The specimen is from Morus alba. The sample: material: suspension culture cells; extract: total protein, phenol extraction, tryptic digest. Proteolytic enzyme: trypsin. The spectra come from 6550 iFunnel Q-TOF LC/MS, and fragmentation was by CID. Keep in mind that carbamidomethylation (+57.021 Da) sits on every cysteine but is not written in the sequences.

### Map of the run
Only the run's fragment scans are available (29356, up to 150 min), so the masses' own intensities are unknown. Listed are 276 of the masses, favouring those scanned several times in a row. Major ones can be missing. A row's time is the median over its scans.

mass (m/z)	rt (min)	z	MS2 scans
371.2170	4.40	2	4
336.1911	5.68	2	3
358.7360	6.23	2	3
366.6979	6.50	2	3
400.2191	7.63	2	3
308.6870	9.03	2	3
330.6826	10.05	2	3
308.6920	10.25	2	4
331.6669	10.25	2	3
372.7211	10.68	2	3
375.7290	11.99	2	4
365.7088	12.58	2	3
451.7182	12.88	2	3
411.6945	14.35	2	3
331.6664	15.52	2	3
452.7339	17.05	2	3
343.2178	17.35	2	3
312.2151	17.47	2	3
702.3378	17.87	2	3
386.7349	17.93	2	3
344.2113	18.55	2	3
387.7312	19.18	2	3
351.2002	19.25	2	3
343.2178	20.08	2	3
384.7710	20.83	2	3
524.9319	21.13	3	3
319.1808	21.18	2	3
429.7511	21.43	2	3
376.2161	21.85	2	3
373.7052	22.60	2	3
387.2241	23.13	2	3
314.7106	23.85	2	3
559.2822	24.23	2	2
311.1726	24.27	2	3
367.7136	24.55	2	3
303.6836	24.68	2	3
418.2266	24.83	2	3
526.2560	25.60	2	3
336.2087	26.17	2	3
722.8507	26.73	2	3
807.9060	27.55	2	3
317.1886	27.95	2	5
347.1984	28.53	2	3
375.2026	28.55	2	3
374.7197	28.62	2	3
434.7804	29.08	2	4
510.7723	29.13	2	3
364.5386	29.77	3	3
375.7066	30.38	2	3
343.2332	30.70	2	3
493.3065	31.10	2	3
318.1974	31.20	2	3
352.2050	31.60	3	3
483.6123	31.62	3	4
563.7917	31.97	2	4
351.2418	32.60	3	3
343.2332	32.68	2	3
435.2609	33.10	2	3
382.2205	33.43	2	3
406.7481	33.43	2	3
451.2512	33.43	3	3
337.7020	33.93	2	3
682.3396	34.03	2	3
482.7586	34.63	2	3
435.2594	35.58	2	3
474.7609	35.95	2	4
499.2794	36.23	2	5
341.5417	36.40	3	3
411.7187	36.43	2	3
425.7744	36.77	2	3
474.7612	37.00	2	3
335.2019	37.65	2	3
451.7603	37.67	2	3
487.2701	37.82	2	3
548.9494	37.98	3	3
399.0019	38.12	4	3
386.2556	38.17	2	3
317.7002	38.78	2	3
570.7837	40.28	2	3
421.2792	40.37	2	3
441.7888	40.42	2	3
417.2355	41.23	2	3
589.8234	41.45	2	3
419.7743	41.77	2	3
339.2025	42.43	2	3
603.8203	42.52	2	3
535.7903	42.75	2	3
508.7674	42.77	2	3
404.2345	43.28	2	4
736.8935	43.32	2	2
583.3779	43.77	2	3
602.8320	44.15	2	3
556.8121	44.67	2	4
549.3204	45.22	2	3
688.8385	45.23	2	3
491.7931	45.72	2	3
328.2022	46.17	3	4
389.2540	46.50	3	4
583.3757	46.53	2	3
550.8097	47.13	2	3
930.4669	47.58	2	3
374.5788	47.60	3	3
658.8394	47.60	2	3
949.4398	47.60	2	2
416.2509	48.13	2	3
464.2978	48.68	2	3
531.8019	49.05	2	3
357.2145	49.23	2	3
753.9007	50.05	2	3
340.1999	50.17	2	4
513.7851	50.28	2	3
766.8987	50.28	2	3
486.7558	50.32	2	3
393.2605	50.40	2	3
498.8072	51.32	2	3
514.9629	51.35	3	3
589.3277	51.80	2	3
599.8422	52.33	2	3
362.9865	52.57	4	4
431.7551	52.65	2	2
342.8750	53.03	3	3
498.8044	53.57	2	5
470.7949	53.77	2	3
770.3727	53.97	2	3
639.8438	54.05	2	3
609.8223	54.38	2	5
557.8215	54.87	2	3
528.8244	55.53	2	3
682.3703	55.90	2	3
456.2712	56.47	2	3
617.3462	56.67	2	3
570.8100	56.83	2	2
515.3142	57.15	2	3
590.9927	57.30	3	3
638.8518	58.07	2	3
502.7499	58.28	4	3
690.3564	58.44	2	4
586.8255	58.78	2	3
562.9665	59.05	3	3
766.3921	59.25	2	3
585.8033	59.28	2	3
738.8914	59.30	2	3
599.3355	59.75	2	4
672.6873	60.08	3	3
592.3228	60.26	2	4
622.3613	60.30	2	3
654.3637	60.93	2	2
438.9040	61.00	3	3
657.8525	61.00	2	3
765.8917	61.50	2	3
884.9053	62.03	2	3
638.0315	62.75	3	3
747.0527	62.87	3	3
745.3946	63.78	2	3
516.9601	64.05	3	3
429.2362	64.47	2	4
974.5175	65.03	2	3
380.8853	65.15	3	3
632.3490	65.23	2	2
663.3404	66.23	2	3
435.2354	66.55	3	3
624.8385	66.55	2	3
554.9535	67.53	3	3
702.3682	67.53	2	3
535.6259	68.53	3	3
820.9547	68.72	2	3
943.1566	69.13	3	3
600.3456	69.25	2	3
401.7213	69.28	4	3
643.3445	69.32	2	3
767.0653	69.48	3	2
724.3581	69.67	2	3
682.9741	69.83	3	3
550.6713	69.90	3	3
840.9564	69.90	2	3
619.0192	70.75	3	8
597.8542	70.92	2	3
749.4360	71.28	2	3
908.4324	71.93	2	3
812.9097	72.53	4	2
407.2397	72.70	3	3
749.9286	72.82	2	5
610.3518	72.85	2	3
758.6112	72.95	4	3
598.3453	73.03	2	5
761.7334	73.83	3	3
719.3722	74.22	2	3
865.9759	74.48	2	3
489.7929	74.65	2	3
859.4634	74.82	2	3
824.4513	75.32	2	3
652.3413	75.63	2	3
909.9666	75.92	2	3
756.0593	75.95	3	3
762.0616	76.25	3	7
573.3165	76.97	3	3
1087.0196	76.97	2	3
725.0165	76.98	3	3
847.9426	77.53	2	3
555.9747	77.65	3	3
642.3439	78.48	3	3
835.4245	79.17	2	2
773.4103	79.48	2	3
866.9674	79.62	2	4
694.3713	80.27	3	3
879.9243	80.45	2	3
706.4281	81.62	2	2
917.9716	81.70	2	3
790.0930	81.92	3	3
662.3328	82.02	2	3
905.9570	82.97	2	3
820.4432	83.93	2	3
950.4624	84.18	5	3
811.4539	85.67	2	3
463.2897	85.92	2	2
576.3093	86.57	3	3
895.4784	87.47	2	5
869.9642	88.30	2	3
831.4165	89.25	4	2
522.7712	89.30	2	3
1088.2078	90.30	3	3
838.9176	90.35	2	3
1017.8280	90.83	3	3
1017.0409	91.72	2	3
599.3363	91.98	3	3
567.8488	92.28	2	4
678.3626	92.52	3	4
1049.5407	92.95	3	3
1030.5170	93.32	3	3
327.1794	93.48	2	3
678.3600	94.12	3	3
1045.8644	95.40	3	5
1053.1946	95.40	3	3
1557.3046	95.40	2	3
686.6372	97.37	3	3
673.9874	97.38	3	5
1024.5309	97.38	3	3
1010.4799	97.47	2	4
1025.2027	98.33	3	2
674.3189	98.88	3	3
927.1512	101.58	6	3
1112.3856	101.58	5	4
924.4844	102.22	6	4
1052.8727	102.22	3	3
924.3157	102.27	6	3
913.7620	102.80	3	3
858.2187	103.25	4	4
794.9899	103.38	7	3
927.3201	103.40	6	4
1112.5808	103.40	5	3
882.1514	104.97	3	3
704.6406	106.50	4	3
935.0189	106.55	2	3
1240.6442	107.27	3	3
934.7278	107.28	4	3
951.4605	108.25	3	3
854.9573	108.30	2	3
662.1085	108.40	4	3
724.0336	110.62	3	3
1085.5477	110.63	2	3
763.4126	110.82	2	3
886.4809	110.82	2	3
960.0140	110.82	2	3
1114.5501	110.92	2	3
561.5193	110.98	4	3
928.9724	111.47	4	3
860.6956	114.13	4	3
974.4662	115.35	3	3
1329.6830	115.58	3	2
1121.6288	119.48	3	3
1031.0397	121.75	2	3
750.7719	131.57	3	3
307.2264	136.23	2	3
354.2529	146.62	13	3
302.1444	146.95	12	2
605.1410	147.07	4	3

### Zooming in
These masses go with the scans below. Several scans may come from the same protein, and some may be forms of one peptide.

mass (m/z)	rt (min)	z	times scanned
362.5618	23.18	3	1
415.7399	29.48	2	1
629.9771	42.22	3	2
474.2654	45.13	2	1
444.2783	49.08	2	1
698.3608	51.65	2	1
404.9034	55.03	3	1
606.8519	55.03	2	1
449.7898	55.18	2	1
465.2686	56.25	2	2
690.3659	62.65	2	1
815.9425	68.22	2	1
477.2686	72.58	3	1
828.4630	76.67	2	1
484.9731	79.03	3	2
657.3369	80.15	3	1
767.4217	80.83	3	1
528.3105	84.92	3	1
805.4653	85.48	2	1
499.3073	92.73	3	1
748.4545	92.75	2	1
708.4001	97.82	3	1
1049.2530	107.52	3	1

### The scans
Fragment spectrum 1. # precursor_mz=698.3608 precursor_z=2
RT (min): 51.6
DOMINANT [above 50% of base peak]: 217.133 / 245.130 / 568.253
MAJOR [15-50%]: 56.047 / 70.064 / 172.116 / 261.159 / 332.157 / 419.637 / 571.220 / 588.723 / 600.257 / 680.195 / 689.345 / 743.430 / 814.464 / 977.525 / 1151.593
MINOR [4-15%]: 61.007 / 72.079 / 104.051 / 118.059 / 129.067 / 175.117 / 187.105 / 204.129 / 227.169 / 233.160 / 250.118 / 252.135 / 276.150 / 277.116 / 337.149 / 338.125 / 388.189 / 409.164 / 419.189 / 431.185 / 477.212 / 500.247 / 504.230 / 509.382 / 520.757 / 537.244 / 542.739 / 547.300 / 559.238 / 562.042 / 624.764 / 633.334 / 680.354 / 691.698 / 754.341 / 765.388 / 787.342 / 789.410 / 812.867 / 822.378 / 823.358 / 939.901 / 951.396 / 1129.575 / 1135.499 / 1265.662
Assignment: MLSSYAPVISAEK (0.99)
Source protein: Tubulin alpha chain (L484_007755, W9RQM0, Morus notabilis)
Labelled peaks: {"276.150": "y(2)", "547.300": "y(5)", "743.430": "y(7)", "814.464": "y(8)", "977.525": "y(9)", "1151.593": "y(11)", "245.130": "b(2)", "332.157": "b(3)", "419.189": "b(4)", "217.133": "a(2)", "689.345": "p-H2O++", "70.064": "P immonium", "72.079": "V immonium", "104.051": "M immonium"}

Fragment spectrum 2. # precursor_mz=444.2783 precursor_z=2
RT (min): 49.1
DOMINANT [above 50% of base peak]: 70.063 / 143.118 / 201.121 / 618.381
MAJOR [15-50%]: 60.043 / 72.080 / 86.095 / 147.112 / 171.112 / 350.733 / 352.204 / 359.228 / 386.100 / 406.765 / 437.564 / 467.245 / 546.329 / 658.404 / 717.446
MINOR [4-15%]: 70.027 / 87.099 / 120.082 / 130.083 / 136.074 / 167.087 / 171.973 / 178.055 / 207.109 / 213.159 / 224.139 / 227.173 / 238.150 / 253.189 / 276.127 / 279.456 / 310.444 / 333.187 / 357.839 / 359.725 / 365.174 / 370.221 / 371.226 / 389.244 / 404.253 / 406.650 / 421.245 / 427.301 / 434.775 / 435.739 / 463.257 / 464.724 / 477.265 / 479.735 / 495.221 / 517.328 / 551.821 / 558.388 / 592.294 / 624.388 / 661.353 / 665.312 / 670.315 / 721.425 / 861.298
Assignment: GLVTISGIK (0.90)
Source protein: Polyphenol oxidase (L484_012127, W9S222, Morus notabilis)
Labelled peaks: {"147.112": "y(1)", "404.253": "y(4)", "517.328": "y(5)", "618.381": "y(6)", "717.446": "y(7)", "359.228": "y(7)++", "171.112": "b(2)", "371.226": "b(4)", "130.083": "y(1)-NH3", "406.765": "y(8)-H2O++", "143.118": "a(2)", "72.080": "V immonium", "86.095": "L/I immonium"}

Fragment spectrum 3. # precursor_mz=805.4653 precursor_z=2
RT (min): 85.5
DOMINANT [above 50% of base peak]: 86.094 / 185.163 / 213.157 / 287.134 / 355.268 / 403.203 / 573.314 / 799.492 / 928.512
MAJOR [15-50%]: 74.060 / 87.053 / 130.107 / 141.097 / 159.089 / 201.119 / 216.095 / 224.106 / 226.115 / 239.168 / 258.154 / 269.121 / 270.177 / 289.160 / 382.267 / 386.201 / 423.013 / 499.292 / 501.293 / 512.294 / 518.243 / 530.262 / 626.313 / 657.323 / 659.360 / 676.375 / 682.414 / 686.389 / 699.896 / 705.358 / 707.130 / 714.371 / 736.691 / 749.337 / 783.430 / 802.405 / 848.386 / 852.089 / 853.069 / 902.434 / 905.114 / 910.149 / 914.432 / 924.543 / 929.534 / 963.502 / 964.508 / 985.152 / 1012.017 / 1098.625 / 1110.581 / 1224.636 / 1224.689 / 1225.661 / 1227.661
Assignment: VLGIEGIELIGINNR (0.99)
Source protein: indole-3-glycerol-phosphate synthase (L484_004864, W9QFM4, Morus notabilis)
Labelled peaks: {"289.160": "y(2)", "403.203": "y(3)", "573.314": "y(5)", "686.389": "y(6)", "799.492": "y(7)", "928.512": "y(8)", "1098.625": "y(10)", "1227.661": "y(11)", "213.157": "b(2)", "270.177": "b(3)", "682.414": "b(7)", "924.543": "b(9)", "512.294": "y(9)-H2O++", "185.163": "a(2)", "86.094": "L/I immonium"}

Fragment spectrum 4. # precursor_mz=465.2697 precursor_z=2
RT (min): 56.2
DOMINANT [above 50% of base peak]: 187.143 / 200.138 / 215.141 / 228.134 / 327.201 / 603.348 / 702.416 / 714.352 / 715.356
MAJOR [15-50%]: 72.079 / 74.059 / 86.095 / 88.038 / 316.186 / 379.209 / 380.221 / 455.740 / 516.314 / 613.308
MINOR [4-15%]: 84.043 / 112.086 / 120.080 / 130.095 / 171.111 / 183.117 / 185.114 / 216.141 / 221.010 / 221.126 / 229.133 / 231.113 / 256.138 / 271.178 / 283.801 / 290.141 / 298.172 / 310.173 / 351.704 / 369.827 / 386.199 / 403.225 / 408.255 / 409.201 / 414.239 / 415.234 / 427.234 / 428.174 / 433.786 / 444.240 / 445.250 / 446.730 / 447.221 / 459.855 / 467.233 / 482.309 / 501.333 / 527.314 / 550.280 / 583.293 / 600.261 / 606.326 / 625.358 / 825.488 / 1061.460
Assignment: NLVSLIDR (0.90)
Source protein: acetylglutamate kinase (L484_014915, W9QZE4, Morus notabilis)
Labelled peaks: {"290.141": "y(2)", "403.225": "y(3)", "516.314": "y(4)", "603.348": "y(5)", "702.416": "y(6)", "351.704": "y(6)++", "408.255": "y(7)++", "228.134": "b(2)", "327.201": "b(3)", "414.239": "b(4)", "527.314": "b(5)", "386.199": "y(3)-NH3", "310.173": "b(3)-NH3", "200.138": "a(2)", "72.079": "V immonium", "86.095": "L/I immonium", "88.038": "D immonium", "112.086": "R-NH3 immonium"}

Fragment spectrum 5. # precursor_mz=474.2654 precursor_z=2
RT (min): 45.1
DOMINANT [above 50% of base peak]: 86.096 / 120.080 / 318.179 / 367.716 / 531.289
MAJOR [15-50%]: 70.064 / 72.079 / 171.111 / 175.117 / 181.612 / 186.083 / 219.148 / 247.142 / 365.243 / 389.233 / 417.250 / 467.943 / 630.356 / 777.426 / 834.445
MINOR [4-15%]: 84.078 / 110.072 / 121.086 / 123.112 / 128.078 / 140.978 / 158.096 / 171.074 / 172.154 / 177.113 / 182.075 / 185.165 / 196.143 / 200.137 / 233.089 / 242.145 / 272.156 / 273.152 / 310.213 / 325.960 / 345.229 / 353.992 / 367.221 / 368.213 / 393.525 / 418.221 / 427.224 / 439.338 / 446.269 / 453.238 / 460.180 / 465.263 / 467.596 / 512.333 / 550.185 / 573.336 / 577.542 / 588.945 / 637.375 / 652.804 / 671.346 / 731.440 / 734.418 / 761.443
Assignment: LGFVGEVAR (0.90)
Source protein: acetylglutamate kinase (L484_014915, W9QZE4, Morus notabilis)
Labelled peaks: {"175.117": "y(1)", "345.229": "y(3)", "531.289": "y(5)", "630.356": "y(6)", "777.426": "y(7)", "834.445": "y(8)", "171.111": "b(2)", "318.179": "b(3)", "417.250": "b(4)", "465.263": "p-H2O++", "219.148": "int(FV-CO)", "247.142": "int(FV)", "72.079": "V immonium", "86.096": "L/I immonium", "120.080": "F immonium"}

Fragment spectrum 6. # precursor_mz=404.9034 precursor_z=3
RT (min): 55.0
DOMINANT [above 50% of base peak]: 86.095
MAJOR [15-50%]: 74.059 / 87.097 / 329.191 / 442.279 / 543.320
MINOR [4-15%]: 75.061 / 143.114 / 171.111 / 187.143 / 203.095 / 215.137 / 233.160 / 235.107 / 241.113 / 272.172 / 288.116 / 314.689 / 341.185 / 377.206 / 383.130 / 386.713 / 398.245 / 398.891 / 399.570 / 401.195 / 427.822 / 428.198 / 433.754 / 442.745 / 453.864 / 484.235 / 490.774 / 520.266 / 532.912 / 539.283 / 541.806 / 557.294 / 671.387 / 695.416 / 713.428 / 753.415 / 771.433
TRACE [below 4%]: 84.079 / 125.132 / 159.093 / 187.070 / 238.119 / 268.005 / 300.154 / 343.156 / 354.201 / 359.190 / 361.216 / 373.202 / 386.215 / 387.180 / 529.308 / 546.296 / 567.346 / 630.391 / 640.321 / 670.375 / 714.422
Assignment: LTDAVGLTLGPR (0.99)
Source protein: RuBisCO large subunit-binding protein subunit alpha (L484_007494, W9SAI5, Morus notabilis)
Labelled peaks: {"272.172": "y(2)", "329.191": "y(3)", "442.279": "y(4)", "543.320": "y(5)", "713.428": "y(7)", "215.137": "b(2)", "401.195": "b(4)", "557.294": "b(6)", "670.375": "b(7)", "771.433": "b(8)", "695.416": "y(7)-H2O", "398.245": "y(8)-NH3++", "433.754": "y(9)-NH3++", "490.774": "y(10)-H2O++", "541.806": "y(11)-NH3++", "539.283": "b(6)-H2O", "753.415": "b(8)-H2O", "187.143": "a(2)", "171.111": "int(AV)", "187.070": "int(DA)", "288.116": "int(TDA)", "74.059": "T immonium", "86.095": "L/I immonium", "75.061": "T immonium isotope", "87.097": "L/I immonium isotope"}

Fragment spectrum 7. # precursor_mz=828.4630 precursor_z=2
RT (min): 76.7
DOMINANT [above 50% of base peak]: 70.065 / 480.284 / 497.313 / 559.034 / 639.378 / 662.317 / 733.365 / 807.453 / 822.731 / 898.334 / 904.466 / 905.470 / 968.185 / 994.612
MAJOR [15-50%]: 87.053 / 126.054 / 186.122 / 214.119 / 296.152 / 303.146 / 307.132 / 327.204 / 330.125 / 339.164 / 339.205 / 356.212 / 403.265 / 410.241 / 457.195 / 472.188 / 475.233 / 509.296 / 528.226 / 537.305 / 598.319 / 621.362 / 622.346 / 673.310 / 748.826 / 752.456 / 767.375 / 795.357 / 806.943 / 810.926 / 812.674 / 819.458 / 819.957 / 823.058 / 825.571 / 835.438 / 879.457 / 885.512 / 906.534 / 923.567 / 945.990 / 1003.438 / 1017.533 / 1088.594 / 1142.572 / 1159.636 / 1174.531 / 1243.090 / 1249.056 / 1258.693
Assignment: GILNVAAIK(carb)APGFGER (0.40) / other (0.60)
Source protein: RuBisCO large subunit-binding protein subunit alpha (L484_007494, W9SAI5, Morus notabilis), if the peptide is right
Labelled peaks: {"662.317": "y(6)", "733.365": "y(7)", "904.466": "y(8)", "1017.533": "y(9)", "1088.594": "y(10)", "1159.636": "y(11)", "1258.693": "y(12)", "497.313": "b(5)", "639.378": "b(7)", "752.456": "b(8)", "923.567": "b(9)", "994.612": "b(10)", "480.284": "b(5)-NH3", "621.362": "b(7)-H2O", "622.346": "b(7)-NH3", "906.534": "b(9)-NH3", "819.458": "p-H2O++", "819.957": "p-NH3++", "327.204": "int(LNV)", "70.065": "P immonium"}

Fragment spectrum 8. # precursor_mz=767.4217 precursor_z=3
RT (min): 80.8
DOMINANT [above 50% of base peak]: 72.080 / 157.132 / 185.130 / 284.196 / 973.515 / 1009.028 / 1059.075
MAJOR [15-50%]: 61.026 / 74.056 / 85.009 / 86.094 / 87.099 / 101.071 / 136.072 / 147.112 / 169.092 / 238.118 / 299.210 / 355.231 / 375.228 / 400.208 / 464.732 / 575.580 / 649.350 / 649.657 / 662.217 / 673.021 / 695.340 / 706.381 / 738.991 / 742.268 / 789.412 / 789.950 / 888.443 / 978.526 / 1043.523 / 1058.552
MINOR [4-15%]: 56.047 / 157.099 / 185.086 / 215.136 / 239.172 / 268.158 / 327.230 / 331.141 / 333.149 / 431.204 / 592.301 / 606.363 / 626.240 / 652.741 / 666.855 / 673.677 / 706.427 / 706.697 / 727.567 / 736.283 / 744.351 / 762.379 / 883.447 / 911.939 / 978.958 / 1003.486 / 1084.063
Assignment: no peptide assigned

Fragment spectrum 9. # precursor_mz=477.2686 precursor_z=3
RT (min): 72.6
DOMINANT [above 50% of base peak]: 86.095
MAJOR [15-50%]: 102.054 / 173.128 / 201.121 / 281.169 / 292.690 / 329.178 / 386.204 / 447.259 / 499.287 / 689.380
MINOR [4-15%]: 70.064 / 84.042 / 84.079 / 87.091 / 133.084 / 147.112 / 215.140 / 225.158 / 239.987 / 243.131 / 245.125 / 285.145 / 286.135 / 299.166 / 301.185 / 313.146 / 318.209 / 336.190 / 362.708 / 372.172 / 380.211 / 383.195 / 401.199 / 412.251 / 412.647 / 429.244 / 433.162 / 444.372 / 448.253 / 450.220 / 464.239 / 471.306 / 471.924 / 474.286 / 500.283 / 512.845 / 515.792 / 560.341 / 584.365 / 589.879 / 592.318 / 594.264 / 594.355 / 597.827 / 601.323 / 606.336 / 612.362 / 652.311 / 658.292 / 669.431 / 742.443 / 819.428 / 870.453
Assignment: TVQGLIEELEK(carb)K (0.80) / TVQGLIEELEKK(carb) (0.05)
The peaks do not settle the modification site.
Source protein: RuBisCO large subunit-binding protein subunit alpha (L484_007494, W9SAI5, Morus notabilis)
Labelled peaks (best match): {"147.112": "y(1)", "318.209": "y(2)", "447.259": "y(3)", "560.341": "y(4)", "689.380": "y(5)", "201.121": "b(2)", "329.178": "b(3)", "386.204": "b(4)", "499.287": "b(5)", "612.362": "b(6)", "870.453": "b(8)", "429.244": "y(3)-H2O", "336.190": "y(5)-H2O++", "401.199": "y(6)-NH3++", "606.336": "y(10)-H2O++", "594.355": "b(6)-H2O", "173.128": "a(2)", "301.185": "a(3)", "215.140": "int(IE-CO)", "243.131": "int(IE)", "372.172": "int(IEE)", "412.251": "int(QGLI)", "84.079": "K-NH3 immonium", "86.095": "L/I immonium", "102.054": "E immonium"}

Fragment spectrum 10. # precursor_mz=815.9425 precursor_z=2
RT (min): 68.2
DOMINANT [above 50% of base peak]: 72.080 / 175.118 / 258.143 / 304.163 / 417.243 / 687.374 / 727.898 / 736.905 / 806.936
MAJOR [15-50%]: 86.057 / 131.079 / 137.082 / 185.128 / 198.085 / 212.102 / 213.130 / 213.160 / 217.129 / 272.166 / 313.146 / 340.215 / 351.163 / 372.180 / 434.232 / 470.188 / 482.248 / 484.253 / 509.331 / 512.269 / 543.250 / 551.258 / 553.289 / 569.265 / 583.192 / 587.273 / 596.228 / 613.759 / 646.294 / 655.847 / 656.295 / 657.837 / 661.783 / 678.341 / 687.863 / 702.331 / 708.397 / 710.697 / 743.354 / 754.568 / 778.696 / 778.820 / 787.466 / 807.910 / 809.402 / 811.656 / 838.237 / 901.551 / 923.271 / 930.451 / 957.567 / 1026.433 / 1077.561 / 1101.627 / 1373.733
Assignment: SAVGGGTGSGLGSLLLER (0.99)
Source protein: a variant or close relative of Tubulin alpha chain (L484_007755, W9RQM0, Morus notabilis)
Labelled peaks: {"175.118": "y(1)", "304.163": "y(2)", "417.243": "y(3)", "787.466": "y(7)", "957.567": "y(9)", "1101.627": "y(11)", "1373.733": "y(15)", "687.374": "y(15)++", "736.905": "y(16)++", "258.143": "b(3)", "587.273": "b(8)", "727.898": "y(16)-H2O++", "569.265": "b(8)-H2O", "656.295": "b(9)-H2O", "131.079": "a(2)", "806.936": "p-H2O++", "72.080": "V immonium"}

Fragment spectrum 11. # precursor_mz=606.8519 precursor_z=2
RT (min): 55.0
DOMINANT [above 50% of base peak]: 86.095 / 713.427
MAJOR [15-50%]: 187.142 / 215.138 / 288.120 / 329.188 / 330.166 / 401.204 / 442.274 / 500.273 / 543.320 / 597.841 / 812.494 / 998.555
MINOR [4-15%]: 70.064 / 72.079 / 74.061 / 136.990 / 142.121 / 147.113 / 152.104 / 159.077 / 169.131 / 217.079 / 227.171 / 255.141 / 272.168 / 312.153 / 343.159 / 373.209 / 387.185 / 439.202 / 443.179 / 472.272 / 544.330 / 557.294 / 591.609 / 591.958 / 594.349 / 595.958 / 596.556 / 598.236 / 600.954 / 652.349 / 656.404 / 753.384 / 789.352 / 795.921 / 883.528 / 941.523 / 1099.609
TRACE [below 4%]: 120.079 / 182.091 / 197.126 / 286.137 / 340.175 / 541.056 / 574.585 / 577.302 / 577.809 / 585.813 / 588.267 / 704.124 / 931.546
The same neutral mass as scan 6, at another charge and at about the same time. Recurring here: that scan's b(2), b(4), b(6), y(2), y(3), y(4), y(5) and y(7).
Assignment: LTDAVGLTLGPR (0.99)
Source protein: RuBisCO large subunit-binding protein subunit alpha (L484_007494, W9SAI5, Morus notabilis)
Labelled peaks: {"272.168": "y(2)", "329.188": "y(3)", "442.274": "y(4)", "543.320": "y(5)", "656.404": "y(6)", "713.427": "y(7)", "812.494": "y(8)", "883.528": "y(9)", "998.555": "y(10)", "1099.609": "y(11)", "215.138": "b(2)", "330.166": "b(3)", "401.204": "b(4)", "500.273": "b(5)", "557.294": "b(6)", "941.523": "b(10)", "255.141": "y(2)-NH3", "197.126": "b(2)-H2O", "312.153": "b(3)-H2O", "187.142": "a(2)", "373.209": "a(4)", "472.272": "a(5)", "597.841": "p-H2O++", "217.079": "int(TD)", "286.137": "int(DAV)", "288.120": "int(TDA)", "343.159": "int(DAVG)", "387.185": "int(TDAV)", "70.064": "P immonium", "72.079": "V immonium", "86.095": "L/I immonium"}

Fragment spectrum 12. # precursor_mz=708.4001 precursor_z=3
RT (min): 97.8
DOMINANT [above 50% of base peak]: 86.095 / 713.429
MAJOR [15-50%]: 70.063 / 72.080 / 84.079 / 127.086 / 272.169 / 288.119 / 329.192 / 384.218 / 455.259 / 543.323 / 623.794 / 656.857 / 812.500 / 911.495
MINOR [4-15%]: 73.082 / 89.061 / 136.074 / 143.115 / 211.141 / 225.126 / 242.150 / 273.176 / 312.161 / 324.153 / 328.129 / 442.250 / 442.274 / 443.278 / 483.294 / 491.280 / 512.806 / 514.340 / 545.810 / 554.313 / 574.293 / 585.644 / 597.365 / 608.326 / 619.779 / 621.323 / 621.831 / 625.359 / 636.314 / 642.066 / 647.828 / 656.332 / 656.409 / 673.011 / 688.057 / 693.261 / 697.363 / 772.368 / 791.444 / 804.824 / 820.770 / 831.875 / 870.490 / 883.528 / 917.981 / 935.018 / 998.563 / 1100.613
Compared with scan 11, the neutral mass is about 910.49 Da heavier. Recurring here: that scan's y(3), y(4), y(5), y(6), y(7), y(8), y(9) and y(10).
Assignment: AALQAGIDK(carb)LTDAVGLTLGPR (0.90)
Source protein: RuBisCO large subunit-binding protein subunit alpha (L484_007494, W9SAI5, Morus notabilis)
Labelled peaks: {"272.169": "y(2)", "329.192": "y(3)", "442.274": "y(4)", "543.323": "y(5)", "656.409": "y(6)", "713.429": "y(7)", "812.500": "y(8)", "883.528": "y(9)", "998.563": "y(10)", "870.490": "y(17)++", "384.218": "b(4)", "455.259": "b(5)", "625.359": "b(7)", "911.495": "b(9)", "312.161": "y(3)-NH3", "491.280": "y(10)-NH3++", "554.313": "b(11)-H2O++", "647.828": "b(13)-NH3++", "697.363": "b(14)-NH3++", "597.365": "a(7)", "242.150": "int(LQ)", "288.119": "int(TDA)", "70.063": "P immonium", "72.080": "V immonium", "86.095": "L/I immonium"}

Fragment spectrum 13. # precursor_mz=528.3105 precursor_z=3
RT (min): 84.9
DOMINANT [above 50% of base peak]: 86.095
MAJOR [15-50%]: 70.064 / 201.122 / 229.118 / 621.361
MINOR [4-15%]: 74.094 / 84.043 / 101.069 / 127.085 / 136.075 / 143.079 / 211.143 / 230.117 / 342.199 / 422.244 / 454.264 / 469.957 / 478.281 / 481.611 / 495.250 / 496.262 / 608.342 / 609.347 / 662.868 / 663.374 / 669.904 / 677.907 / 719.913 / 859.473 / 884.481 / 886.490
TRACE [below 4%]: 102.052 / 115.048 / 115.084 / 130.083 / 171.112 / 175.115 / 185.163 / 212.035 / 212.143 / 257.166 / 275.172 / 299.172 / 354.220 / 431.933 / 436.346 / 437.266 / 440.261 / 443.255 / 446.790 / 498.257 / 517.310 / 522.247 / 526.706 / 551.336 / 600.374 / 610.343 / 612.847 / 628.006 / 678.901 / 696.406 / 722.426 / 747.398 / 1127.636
Assignment: unassigned

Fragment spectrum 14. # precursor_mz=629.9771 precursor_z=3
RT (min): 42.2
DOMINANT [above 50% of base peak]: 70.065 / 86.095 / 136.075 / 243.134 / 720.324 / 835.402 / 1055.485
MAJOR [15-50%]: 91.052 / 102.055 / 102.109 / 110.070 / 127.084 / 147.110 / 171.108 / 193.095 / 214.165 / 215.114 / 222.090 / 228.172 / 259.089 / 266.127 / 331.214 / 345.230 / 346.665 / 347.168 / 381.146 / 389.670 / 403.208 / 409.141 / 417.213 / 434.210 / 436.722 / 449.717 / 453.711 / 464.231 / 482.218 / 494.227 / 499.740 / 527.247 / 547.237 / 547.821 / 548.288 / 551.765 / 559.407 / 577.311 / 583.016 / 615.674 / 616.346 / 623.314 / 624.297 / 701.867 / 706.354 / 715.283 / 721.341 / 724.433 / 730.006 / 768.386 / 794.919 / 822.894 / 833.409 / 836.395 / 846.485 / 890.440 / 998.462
Assignment: IHENPELGYEEIETSK (0.90)
Source protein: IAA-amino acid hydrolase ILR1-like 4 (L484_008120, W9QMT6, Morus notabilis)
Labelled peaks: {"147.110": "y(1)", "464.231": "y(4)", "577.311": "y(5)", "706.354": "y(6)", "835.402": "y(7)", "998.462": "y(8)", "499.740": "y(8)++", "1055.485": "y(9)", "494.227": "b(4)", "720.324": "b(6)", "833.409": "b(7)", "417.213": "b(7)++", "890.440": "b(8)", "527.247": "b(9)++", "436.722": "b(8)-H2O++", "624.297": "p-NH3+++", "243.134": "int(EL)", "259.089": "int(EE)", "381.146": "int(HEN)", "70.065": "P immonium", "86.095": "L/I immonium", "102.055": "E immonium", "110.070": "H immonium", "136.075": "Y immonium"}

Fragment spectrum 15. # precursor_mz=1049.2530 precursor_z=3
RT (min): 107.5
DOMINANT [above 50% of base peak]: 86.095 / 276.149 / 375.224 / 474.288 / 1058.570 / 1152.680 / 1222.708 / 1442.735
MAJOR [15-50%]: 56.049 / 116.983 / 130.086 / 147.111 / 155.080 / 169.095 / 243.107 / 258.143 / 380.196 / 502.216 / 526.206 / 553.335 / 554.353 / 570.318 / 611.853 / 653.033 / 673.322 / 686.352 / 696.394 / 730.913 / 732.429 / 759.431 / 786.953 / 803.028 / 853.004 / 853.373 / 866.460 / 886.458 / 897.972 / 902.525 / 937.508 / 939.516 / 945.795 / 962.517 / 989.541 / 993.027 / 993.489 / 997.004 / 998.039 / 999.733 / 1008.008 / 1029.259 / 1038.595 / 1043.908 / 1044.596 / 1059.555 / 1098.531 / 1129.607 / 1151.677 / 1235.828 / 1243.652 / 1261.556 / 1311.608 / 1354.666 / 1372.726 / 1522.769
Assignment: LGADIVQK(carb)ALVAPASLIAQNAGIEGEVVVEK (0.35) / other (0.65)
Source protein: RuBisCO large subunit-binding protein subunit alpha (L484_007494, W9SAI5, Morus notabilis), if the peptide is right
Labelled peaks: {"147.111": "y(1)", "375.224": "y(3)", "474.288": "y(4)", "759.431": "y(7)", "1058.570": "y(10)", "1129.607": "y(11)", "1243.652": "y(12)", "686.352": "y(13)++", "1442.735": "y(14)", "962.517": "y(19)++", "998.039": "y(20)++", "939.516": "b(9)", "1151.677": "b(11)", "1222.708": "b(12)", "611.853": "b(12)++", "1044.596": "b(21)++", "130.086": "y(1)-NH3", "258.143": "y(2)-H2O", "1354.666": "y(13)-NH3", "989.541": "y(20)-NH3++", "730.913": "b(15)-NH3++", "786.953": "b(16)-H2O++", "169.095": "int(AP)", "243.107": "int(QN)", "553.335": "int(PASLIA)", "86.095": "L/I immonium"}

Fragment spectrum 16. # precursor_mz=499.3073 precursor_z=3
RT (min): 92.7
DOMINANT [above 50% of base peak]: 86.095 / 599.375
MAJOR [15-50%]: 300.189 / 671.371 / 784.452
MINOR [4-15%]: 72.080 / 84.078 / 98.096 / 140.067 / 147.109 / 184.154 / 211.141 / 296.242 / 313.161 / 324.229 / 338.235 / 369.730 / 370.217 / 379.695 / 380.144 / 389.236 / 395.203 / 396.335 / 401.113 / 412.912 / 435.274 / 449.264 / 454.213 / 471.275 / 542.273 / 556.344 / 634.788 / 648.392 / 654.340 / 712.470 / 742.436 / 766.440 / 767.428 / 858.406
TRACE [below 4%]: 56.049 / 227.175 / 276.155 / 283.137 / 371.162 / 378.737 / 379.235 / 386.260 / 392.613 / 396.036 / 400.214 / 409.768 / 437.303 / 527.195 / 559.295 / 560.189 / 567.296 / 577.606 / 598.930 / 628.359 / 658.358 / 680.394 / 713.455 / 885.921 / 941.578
Assignment: ISAIK(carb)DIIPLLEK (0.45) / (carb)-ISAIKDIIPLLEK (0.35) / other (0.20)
The peaks do not settle the modification site.
Source protein: RuBisCO large subunit-binding protein subunit alpha (L484_007494, W9SAI5, Morus notabilis), if the peptide is right
Labelled peaks (best match): {"276.155": "y(2)", "389.236": "y(3)", "599.375": "y(5)", "300.189": "y(5)++", "648.392": "y(11)++", "556.344": "b(5)", "671.371": "b(6)", "784.452": "b(7)", "654.340": "b(6)-NH3", "766.440": "b(7)-H2O", "767.428": "b(7)-NH3", "227.175": "int(II)", "324.229": "int(IIP)", "86.095": "L/I immonium"}

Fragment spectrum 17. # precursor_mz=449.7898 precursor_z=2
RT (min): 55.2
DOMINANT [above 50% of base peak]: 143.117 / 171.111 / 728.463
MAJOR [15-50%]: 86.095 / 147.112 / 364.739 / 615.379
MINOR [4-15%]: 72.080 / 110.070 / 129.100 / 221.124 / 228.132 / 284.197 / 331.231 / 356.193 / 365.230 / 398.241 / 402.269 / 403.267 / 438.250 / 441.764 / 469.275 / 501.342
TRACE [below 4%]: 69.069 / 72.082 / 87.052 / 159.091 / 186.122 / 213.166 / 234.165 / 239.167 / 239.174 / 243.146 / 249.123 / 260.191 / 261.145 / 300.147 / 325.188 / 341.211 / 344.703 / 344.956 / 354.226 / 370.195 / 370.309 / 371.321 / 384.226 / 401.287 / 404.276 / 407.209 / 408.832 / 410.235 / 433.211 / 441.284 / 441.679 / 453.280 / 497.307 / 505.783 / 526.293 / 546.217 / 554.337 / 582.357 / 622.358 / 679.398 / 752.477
Assignment: GILNVAAIK (0.99)
Source protein: RuBisCO large subunit-binding protein subunit alpha (L484_007494, W9SAI5, Morus notabilis)
Labelled peaks: {"147.112": "y(1)", "331.231": "y(3)", "402.269": "y(4)", "501.342": "y(5)", "615.379": "y(6)", "728.463": "y(7)", "364.739": "y(7)++", "171.111": "b(2)", "284.197": "b(3)", "398.241": "b(4)", "497.307": "b(5)", "752.477": "b(8)", "129.100": "y(1)-H2O", "622.358": "b(7)-NH3", "143.117": "a(2)", "441.284": "p-NH3++", "228.132": "int(LN)", "356.193": "int(NVAA)", "72.082": "V immonium", "86.095": "L/I immonium"}

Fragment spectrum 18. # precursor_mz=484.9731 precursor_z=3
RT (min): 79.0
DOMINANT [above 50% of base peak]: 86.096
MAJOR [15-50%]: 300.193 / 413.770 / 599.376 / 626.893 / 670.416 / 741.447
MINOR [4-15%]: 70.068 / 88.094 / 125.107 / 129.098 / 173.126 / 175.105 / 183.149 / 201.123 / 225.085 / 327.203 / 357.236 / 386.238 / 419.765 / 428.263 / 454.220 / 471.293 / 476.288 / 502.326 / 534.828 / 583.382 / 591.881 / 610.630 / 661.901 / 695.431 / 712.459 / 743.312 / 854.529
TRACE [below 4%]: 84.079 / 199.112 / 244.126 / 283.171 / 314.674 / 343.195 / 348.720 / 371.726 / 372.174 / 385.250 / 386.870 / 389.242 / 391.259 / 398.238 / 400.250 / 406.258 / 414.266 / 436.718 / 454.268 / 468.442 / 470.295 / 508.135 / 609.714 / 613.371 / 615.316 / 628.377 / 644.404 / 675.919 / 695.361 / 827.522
Assignment: ISAIKDIIPLLEK (0.99)
Source protein: RuBisCO large subunit-binding protein subunit alpha (L484_007494, W9SAI5, Morus notabilis)
Labelled peaks: {"389.242": "y(3)", "502.326": "y(4)", "599.376": "y(5)", "300.193": "y(5)++", "712.459": "y(6)", "534.828": "y(9)++", "626.893": "y(11)++", "670.416": "y(12)++", "201.123": "b(2)", "385.250": "b(4)", "628.377": "b(6)", "741.447": "b(7)", "854.529": "b(8)", "695.431": "y(6)-NH3", "661.901": "y(12)-NH3++", "173.126": "a(2)", "470.295": "int(IKDI)", "84.079": "K-NH3 immonium", "86.096": "L/I immonium"}

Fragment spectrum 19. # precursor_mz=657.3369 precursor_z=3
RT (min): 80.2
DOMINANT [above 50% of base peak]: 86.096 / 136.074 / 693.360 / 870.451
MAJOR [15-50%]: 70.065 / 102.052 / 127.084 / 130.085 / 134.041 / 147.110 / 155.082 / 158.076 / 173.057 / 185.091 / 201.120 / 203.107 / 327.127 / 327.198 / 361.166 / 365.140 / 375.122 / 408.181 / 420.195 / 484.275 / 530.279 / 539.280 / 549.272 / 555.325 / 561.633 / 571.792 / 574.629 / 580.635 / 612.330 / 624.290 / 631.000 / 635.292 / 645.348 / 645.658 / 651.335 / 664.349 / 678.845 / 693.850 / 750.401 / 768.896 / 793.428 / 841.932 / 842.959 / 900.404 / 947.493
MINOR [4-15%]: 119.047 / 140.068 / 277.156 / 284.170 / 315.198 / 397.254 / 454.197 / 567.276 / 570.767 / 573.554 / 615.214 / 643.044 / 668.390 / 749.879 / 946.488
Assignment: ETGPSLYYIDYIASLHK (0.99)
Source protein: Proteasome subunit beta (L484_002590, W9SNM7, Morus notabilis)
Labelled peaks: {"284.170": "y(2)", "397.254": "y(3)", "555.325": "y(5)", "946.488": "y(8)", "693.360": "y(11)++", "793.428": "y(13)++", "841.932": "y(14)++", "561.633": "y(14)+++", "870.451": "y(15)++", "580.635": "y(15)+++", "130.085": "y(1)-NH3", "454.197": "b(5)-H2O", "567.276": "b(6)-H2O", "651.335": "p-H2O+++", "70.065": "P immonium", "86.096": "L/I immonium", "136.074": "Y immonium"}

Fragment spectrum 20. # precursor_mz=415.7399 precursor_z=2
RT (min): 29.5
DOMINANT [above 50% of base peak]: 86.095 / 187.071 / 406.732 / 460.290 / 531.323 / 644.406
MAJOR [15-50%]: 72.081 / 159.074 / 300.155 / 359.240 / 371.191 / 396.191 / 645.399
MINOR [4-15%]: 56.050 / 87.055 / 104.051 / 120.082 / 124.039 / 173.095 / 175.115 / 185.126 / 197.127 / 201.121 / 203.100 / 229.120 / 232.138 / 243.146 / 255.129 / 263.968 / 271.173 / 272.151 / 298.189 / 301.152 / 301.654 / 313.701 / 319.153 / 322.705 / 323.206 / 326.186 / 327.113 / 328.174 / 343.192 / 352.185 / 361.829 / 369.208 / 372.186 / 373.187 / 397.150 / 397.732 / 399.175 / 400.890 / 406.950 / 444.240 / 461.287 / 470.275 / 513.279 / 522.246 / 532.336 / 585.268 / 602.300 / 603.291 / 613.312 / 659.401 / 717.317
Assignment: GELATALR (0.95)
Source protein: Proteasome subunit beta (L484_002590, W9SNM7, Morus notabilis)
Labelled peaks: {"359.240": "y(3)", "460.290": "y(4)", "531.323": "y(5)", "644.406": "y(6)", "322.705": "y(6)++", "187.071": "b(2)", "300.155": "b(3)", "371.191": "b(4)", "271.173": "y(2)-NH3", "313.701": "y(6)-H2O++", "159.074": "a(2)", "406.732": "p-H2O++", "185.126": "int(LA)", "86.095": "L/I immonium"}

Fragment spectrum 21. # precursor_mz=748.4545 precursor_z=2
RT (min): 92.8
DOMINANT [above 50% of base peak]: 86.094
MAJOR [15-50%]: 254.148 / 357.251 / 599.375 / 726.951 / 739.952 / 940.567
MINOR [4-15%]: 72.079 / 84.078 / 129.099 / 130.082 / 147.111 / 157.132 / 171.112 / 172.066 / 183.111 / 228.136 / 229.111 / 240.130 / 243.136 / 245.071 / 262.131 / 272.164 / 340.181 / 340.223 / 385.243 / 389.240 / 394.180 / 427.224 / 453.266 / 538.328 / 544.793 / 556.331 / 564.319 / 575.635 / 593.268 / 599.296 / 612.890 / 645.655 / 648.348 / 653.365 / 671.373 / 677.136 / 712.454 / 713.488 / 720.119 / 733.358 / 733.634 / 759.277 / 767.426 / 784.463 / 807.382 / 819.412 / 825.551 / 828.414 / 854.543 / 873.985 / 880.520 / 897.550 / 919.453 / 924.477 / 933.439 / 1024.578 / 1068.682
Against scan 18, the neutral mass is about 43.00 Da heavier. The peaks in common include that scan's b(4), y(3), y(5) and y(6). Shifted by that mass, divided by the ion's charge: that scan's b(6) to 671.373, y(9)++ to 556.331.
Assignment: ISAIK(carb)DIIPLLEK (0.85) / other (0.15)
Source protein: RuBisCO large subunit-binding protein subunit alpha (L484_007494, W9SAI5, Morus notabilis)
Labelled peaks: {"147.111": "y(1)", "389.240": "y(3)", "599.375": "y(5)", "712.454": "y(6)", "825.551": "y(7)", "940.567": "y(8)", "556.331": "y(9)++", "612.890": "y(10)++", "272.164": "b(3)", "385.243": "b(4)", "671.373": "b(6)", "784.463": "b(7)", "897.550": "b(8)", "183.111": "b(2)-H2O", "254.148": "b(3)-H2O", "538.328": "b(5)-H2O", "653.365": "b(6)-H2O", "767.426": "b(7)-NH3", "880.520": "b(8)-NH3", "357.251": "a(4)", "739.952": "p-NH3++", "243.136": "int(LE)", "86.094": "L/I immonium"}

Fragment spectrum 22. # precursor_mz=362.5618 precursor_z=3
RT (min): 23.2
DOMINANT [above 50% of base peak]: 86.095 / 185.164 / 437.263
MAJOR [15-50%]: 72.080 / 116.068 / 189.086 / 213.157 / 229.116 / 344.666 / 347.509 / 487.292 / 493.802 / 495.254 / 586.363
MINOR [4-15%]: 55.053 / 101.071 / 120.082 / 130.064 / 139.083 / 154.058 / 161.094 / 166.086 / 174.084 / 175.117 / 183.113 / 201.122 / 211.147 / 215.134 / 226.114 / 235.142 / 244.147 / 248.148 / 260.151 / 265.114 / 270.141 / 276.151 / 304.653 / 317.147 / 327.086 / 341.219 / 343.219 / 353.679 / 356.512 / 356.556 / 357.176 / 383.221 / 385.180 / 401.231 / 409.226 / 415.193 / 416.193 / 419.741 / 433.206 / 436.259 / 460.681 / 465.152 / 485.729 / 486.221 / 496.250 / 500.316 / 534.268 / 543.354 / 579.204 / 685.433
Assignment: VISTVVSRPK (0.98)
Source protein: Polyphenol oxidase (L484_012127, W9S222, Morus notabilis)
Labelled peaks: {"487.292": "y(4)", "244.147": "y(4)++", "586.363": "y(5)", "685.433": "y(6)", "343.219": "y(6)++", "437.263": "y(8)++", "493.802": "y(9)++", "213.157": "b(2)", "401.231": "b(4)", "500.316": "b(5)", "235.142": "y(4)-H2O++", "383.221": "b(4)-H2O", "185.164": "a(2)", "356.556": "p-H2O+++", "183.113": "int(IS-H2O)", "189.086": "int(ST)", "201.122": "int(IS)", "72.080": "V immonium", "86.095": "L/I immonium"}

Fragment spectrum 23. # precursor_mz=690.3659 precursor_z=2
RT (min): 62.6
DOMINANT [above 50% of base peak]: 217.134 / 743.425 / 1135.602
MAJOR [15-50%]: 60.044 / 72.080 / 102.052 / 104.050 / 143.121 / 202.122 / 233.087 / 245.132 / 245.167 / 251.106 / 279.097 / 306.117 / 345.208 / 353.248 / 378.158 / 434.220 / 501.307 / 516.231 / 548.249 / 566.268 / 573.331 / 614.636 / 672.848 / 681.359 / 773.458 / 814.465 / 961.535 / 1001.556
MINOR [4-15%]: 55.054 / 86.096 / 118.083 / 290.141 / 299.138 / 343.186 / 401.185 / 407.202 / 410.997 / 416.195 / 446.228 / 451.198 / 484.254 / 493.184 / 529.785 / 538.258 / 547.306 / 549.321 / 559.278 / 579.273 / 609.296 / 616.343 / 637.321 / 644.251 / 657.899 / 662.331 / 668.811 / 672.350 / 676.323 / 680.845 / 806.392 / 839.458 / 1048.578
Assignment: MLSSFAPVISAEK (0.99)
Source protein: a variant or close relative of Tubulin alpha chain (L484_007755, W9RQM0, Morus notabilis)
Labelled peaks: {"434.220": "y(4)", "547.306": "y(5)", "743.425": "y(7)", "814.465": "y(8)", "961.535": "y(9)", "1048.578": "y(10)", "1135.602": "y(11)", "245.132": "b(2)", "566.268": "b(5)", "616.343": "y(12)-NH3++", "401.185": "b(4)-H2O", "548.249": "b(5)-H2O", "217.134": "a(2)", "681.359": "p-H2O++", "60.044": "S immonium", "72.080": "V immonium", "86.096": "L/I immonium", "104.050": "M immonium"}

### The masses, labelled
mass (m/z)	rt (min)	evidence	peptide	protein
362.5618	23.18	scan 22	VISTVVSRPK	Polyphenol oxidase (W9S222)
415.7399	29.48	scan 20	GELATALR	Proteasome subunit beta (W9SNM7)
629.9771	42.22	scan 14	IHENPELGYEEIETSK	IAA-amino acid hydrolase ILR1-like 4 (W9QMT6)
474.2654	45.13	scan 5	LGFVGEVAR	acetylglutamate kinase (W9QZE4)
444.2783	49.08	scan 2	GLVTISGIK	Polyphenol oxidase (W9S222)
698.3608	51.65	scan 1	MLSSYAPVISAEK	Tubulin alpha chain (W9RQM0)
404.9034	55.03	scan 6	LTDAVGLTLGPR	RuBisCO large subunit-binding protein subunit alpha (W9SAI5)
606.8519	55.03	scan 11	LTDAVGLTLGPR	RuBisCO large subunit-binding protein subunit alpha (W9SAI5)
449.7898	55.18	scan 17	GILNVAAIK	RuBisCO large subunit-binding protein subunit alpha (W9SAI5)
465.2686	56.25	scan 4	NLVSLIDR	acetylglutamate kinase (W9QZE4)
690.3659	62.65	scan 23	MLSSFAPVISAEK	a variant or close relative of Tubulin alpha chain (W9RQM0)
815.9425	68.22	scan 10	SAVGGGTGSGLGSLLLER	a variant or close relative of Tubulin alpha chain (W9RQM0)
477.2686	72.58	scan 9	TVQGLIEELEK(carb)K (site uncertain)	RuBisCO large subunit-binding protein subunit alpha (W9SAI5)
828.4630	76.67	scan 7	GILNVAAIK(carb)APGFGER (only a guess)	RuBisCO large subunit-binding protein subunit alpha (W9SAI5), if the peptide is right
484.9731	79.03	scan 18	ISAIKDIIPLLEK	RuBisCO large subunit-binding protein subunit alpha (W9SAI5)
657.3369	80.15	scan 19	ETGPSLYYIDYIASLHK	Proteasome subunit beta (W9SNM7)
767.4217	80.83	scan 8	unknown	-
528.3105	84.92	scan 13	unknown	-
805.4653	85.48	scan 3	VLGIEGIELIGINNR	indole-3-glycerol-phosphate synthase (W9QFM4)
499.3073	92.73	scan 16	ISAIK(carb)DIIPLLEK (only a guess)	RuBisCO large subunit-binding protein subunit alpha (W9SAI5), if the peptide is right
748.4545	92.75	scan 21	ISAIK(carb)DIIPLLEK	RuBisCO large subunit-binding protein subunit alpha (W9SAI5)
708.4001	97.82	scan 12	AALQAGIDK(carb)LTDAVGLTLGPR	RuBisCO large subunit-binding protein subunit alpha (W9SAI5)
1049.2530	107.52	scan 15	LGADIVQK(carb)ALVAPASLIAQNAGIEGEVVVEK (only a guess)	RuBisCO large subunit-binding protein subunit alpha (W9SAI5), if the peptide is right

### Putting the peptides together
- Scans 1, 10 and 23: 3 peptides of Tubulin alpha chain (L484_007755, W9RQM0, Morus notabilis) or of its close relatives.
- Scans 2 and 22: 2 peptides of Polyphenol oxidase (L484_012127, W9S222, Morus notabilis). These scans cover residues 472-481 and 579-587 of its 592 residues.
- Scans 4 and 5: 2 peptides of acetylglutamate kinase (L484_014915, W9QZE4, Morus notabilis). These scans cover residues 176-183 and 210-218 of its 354 residues.
- Scans 6, 9, 11, 12, 17, 18 and 21: 5 peptides of RuBisCO large subunit-binding protein subunit alpha (L484_007494, W9SAI5, Morus notabilis). These scans cover residues 58-78, 166-177, 270-282 and 312-320 of its 585 residues. Scans 7, 15 and 16 may belong here too.
- Scans 19 and 20: 2 peptides of Proteasome subunit beta (L484_002590, W9SNM7, Morus notabilis). These scans cover residues 86-93 and 109-125 of its 205 residues.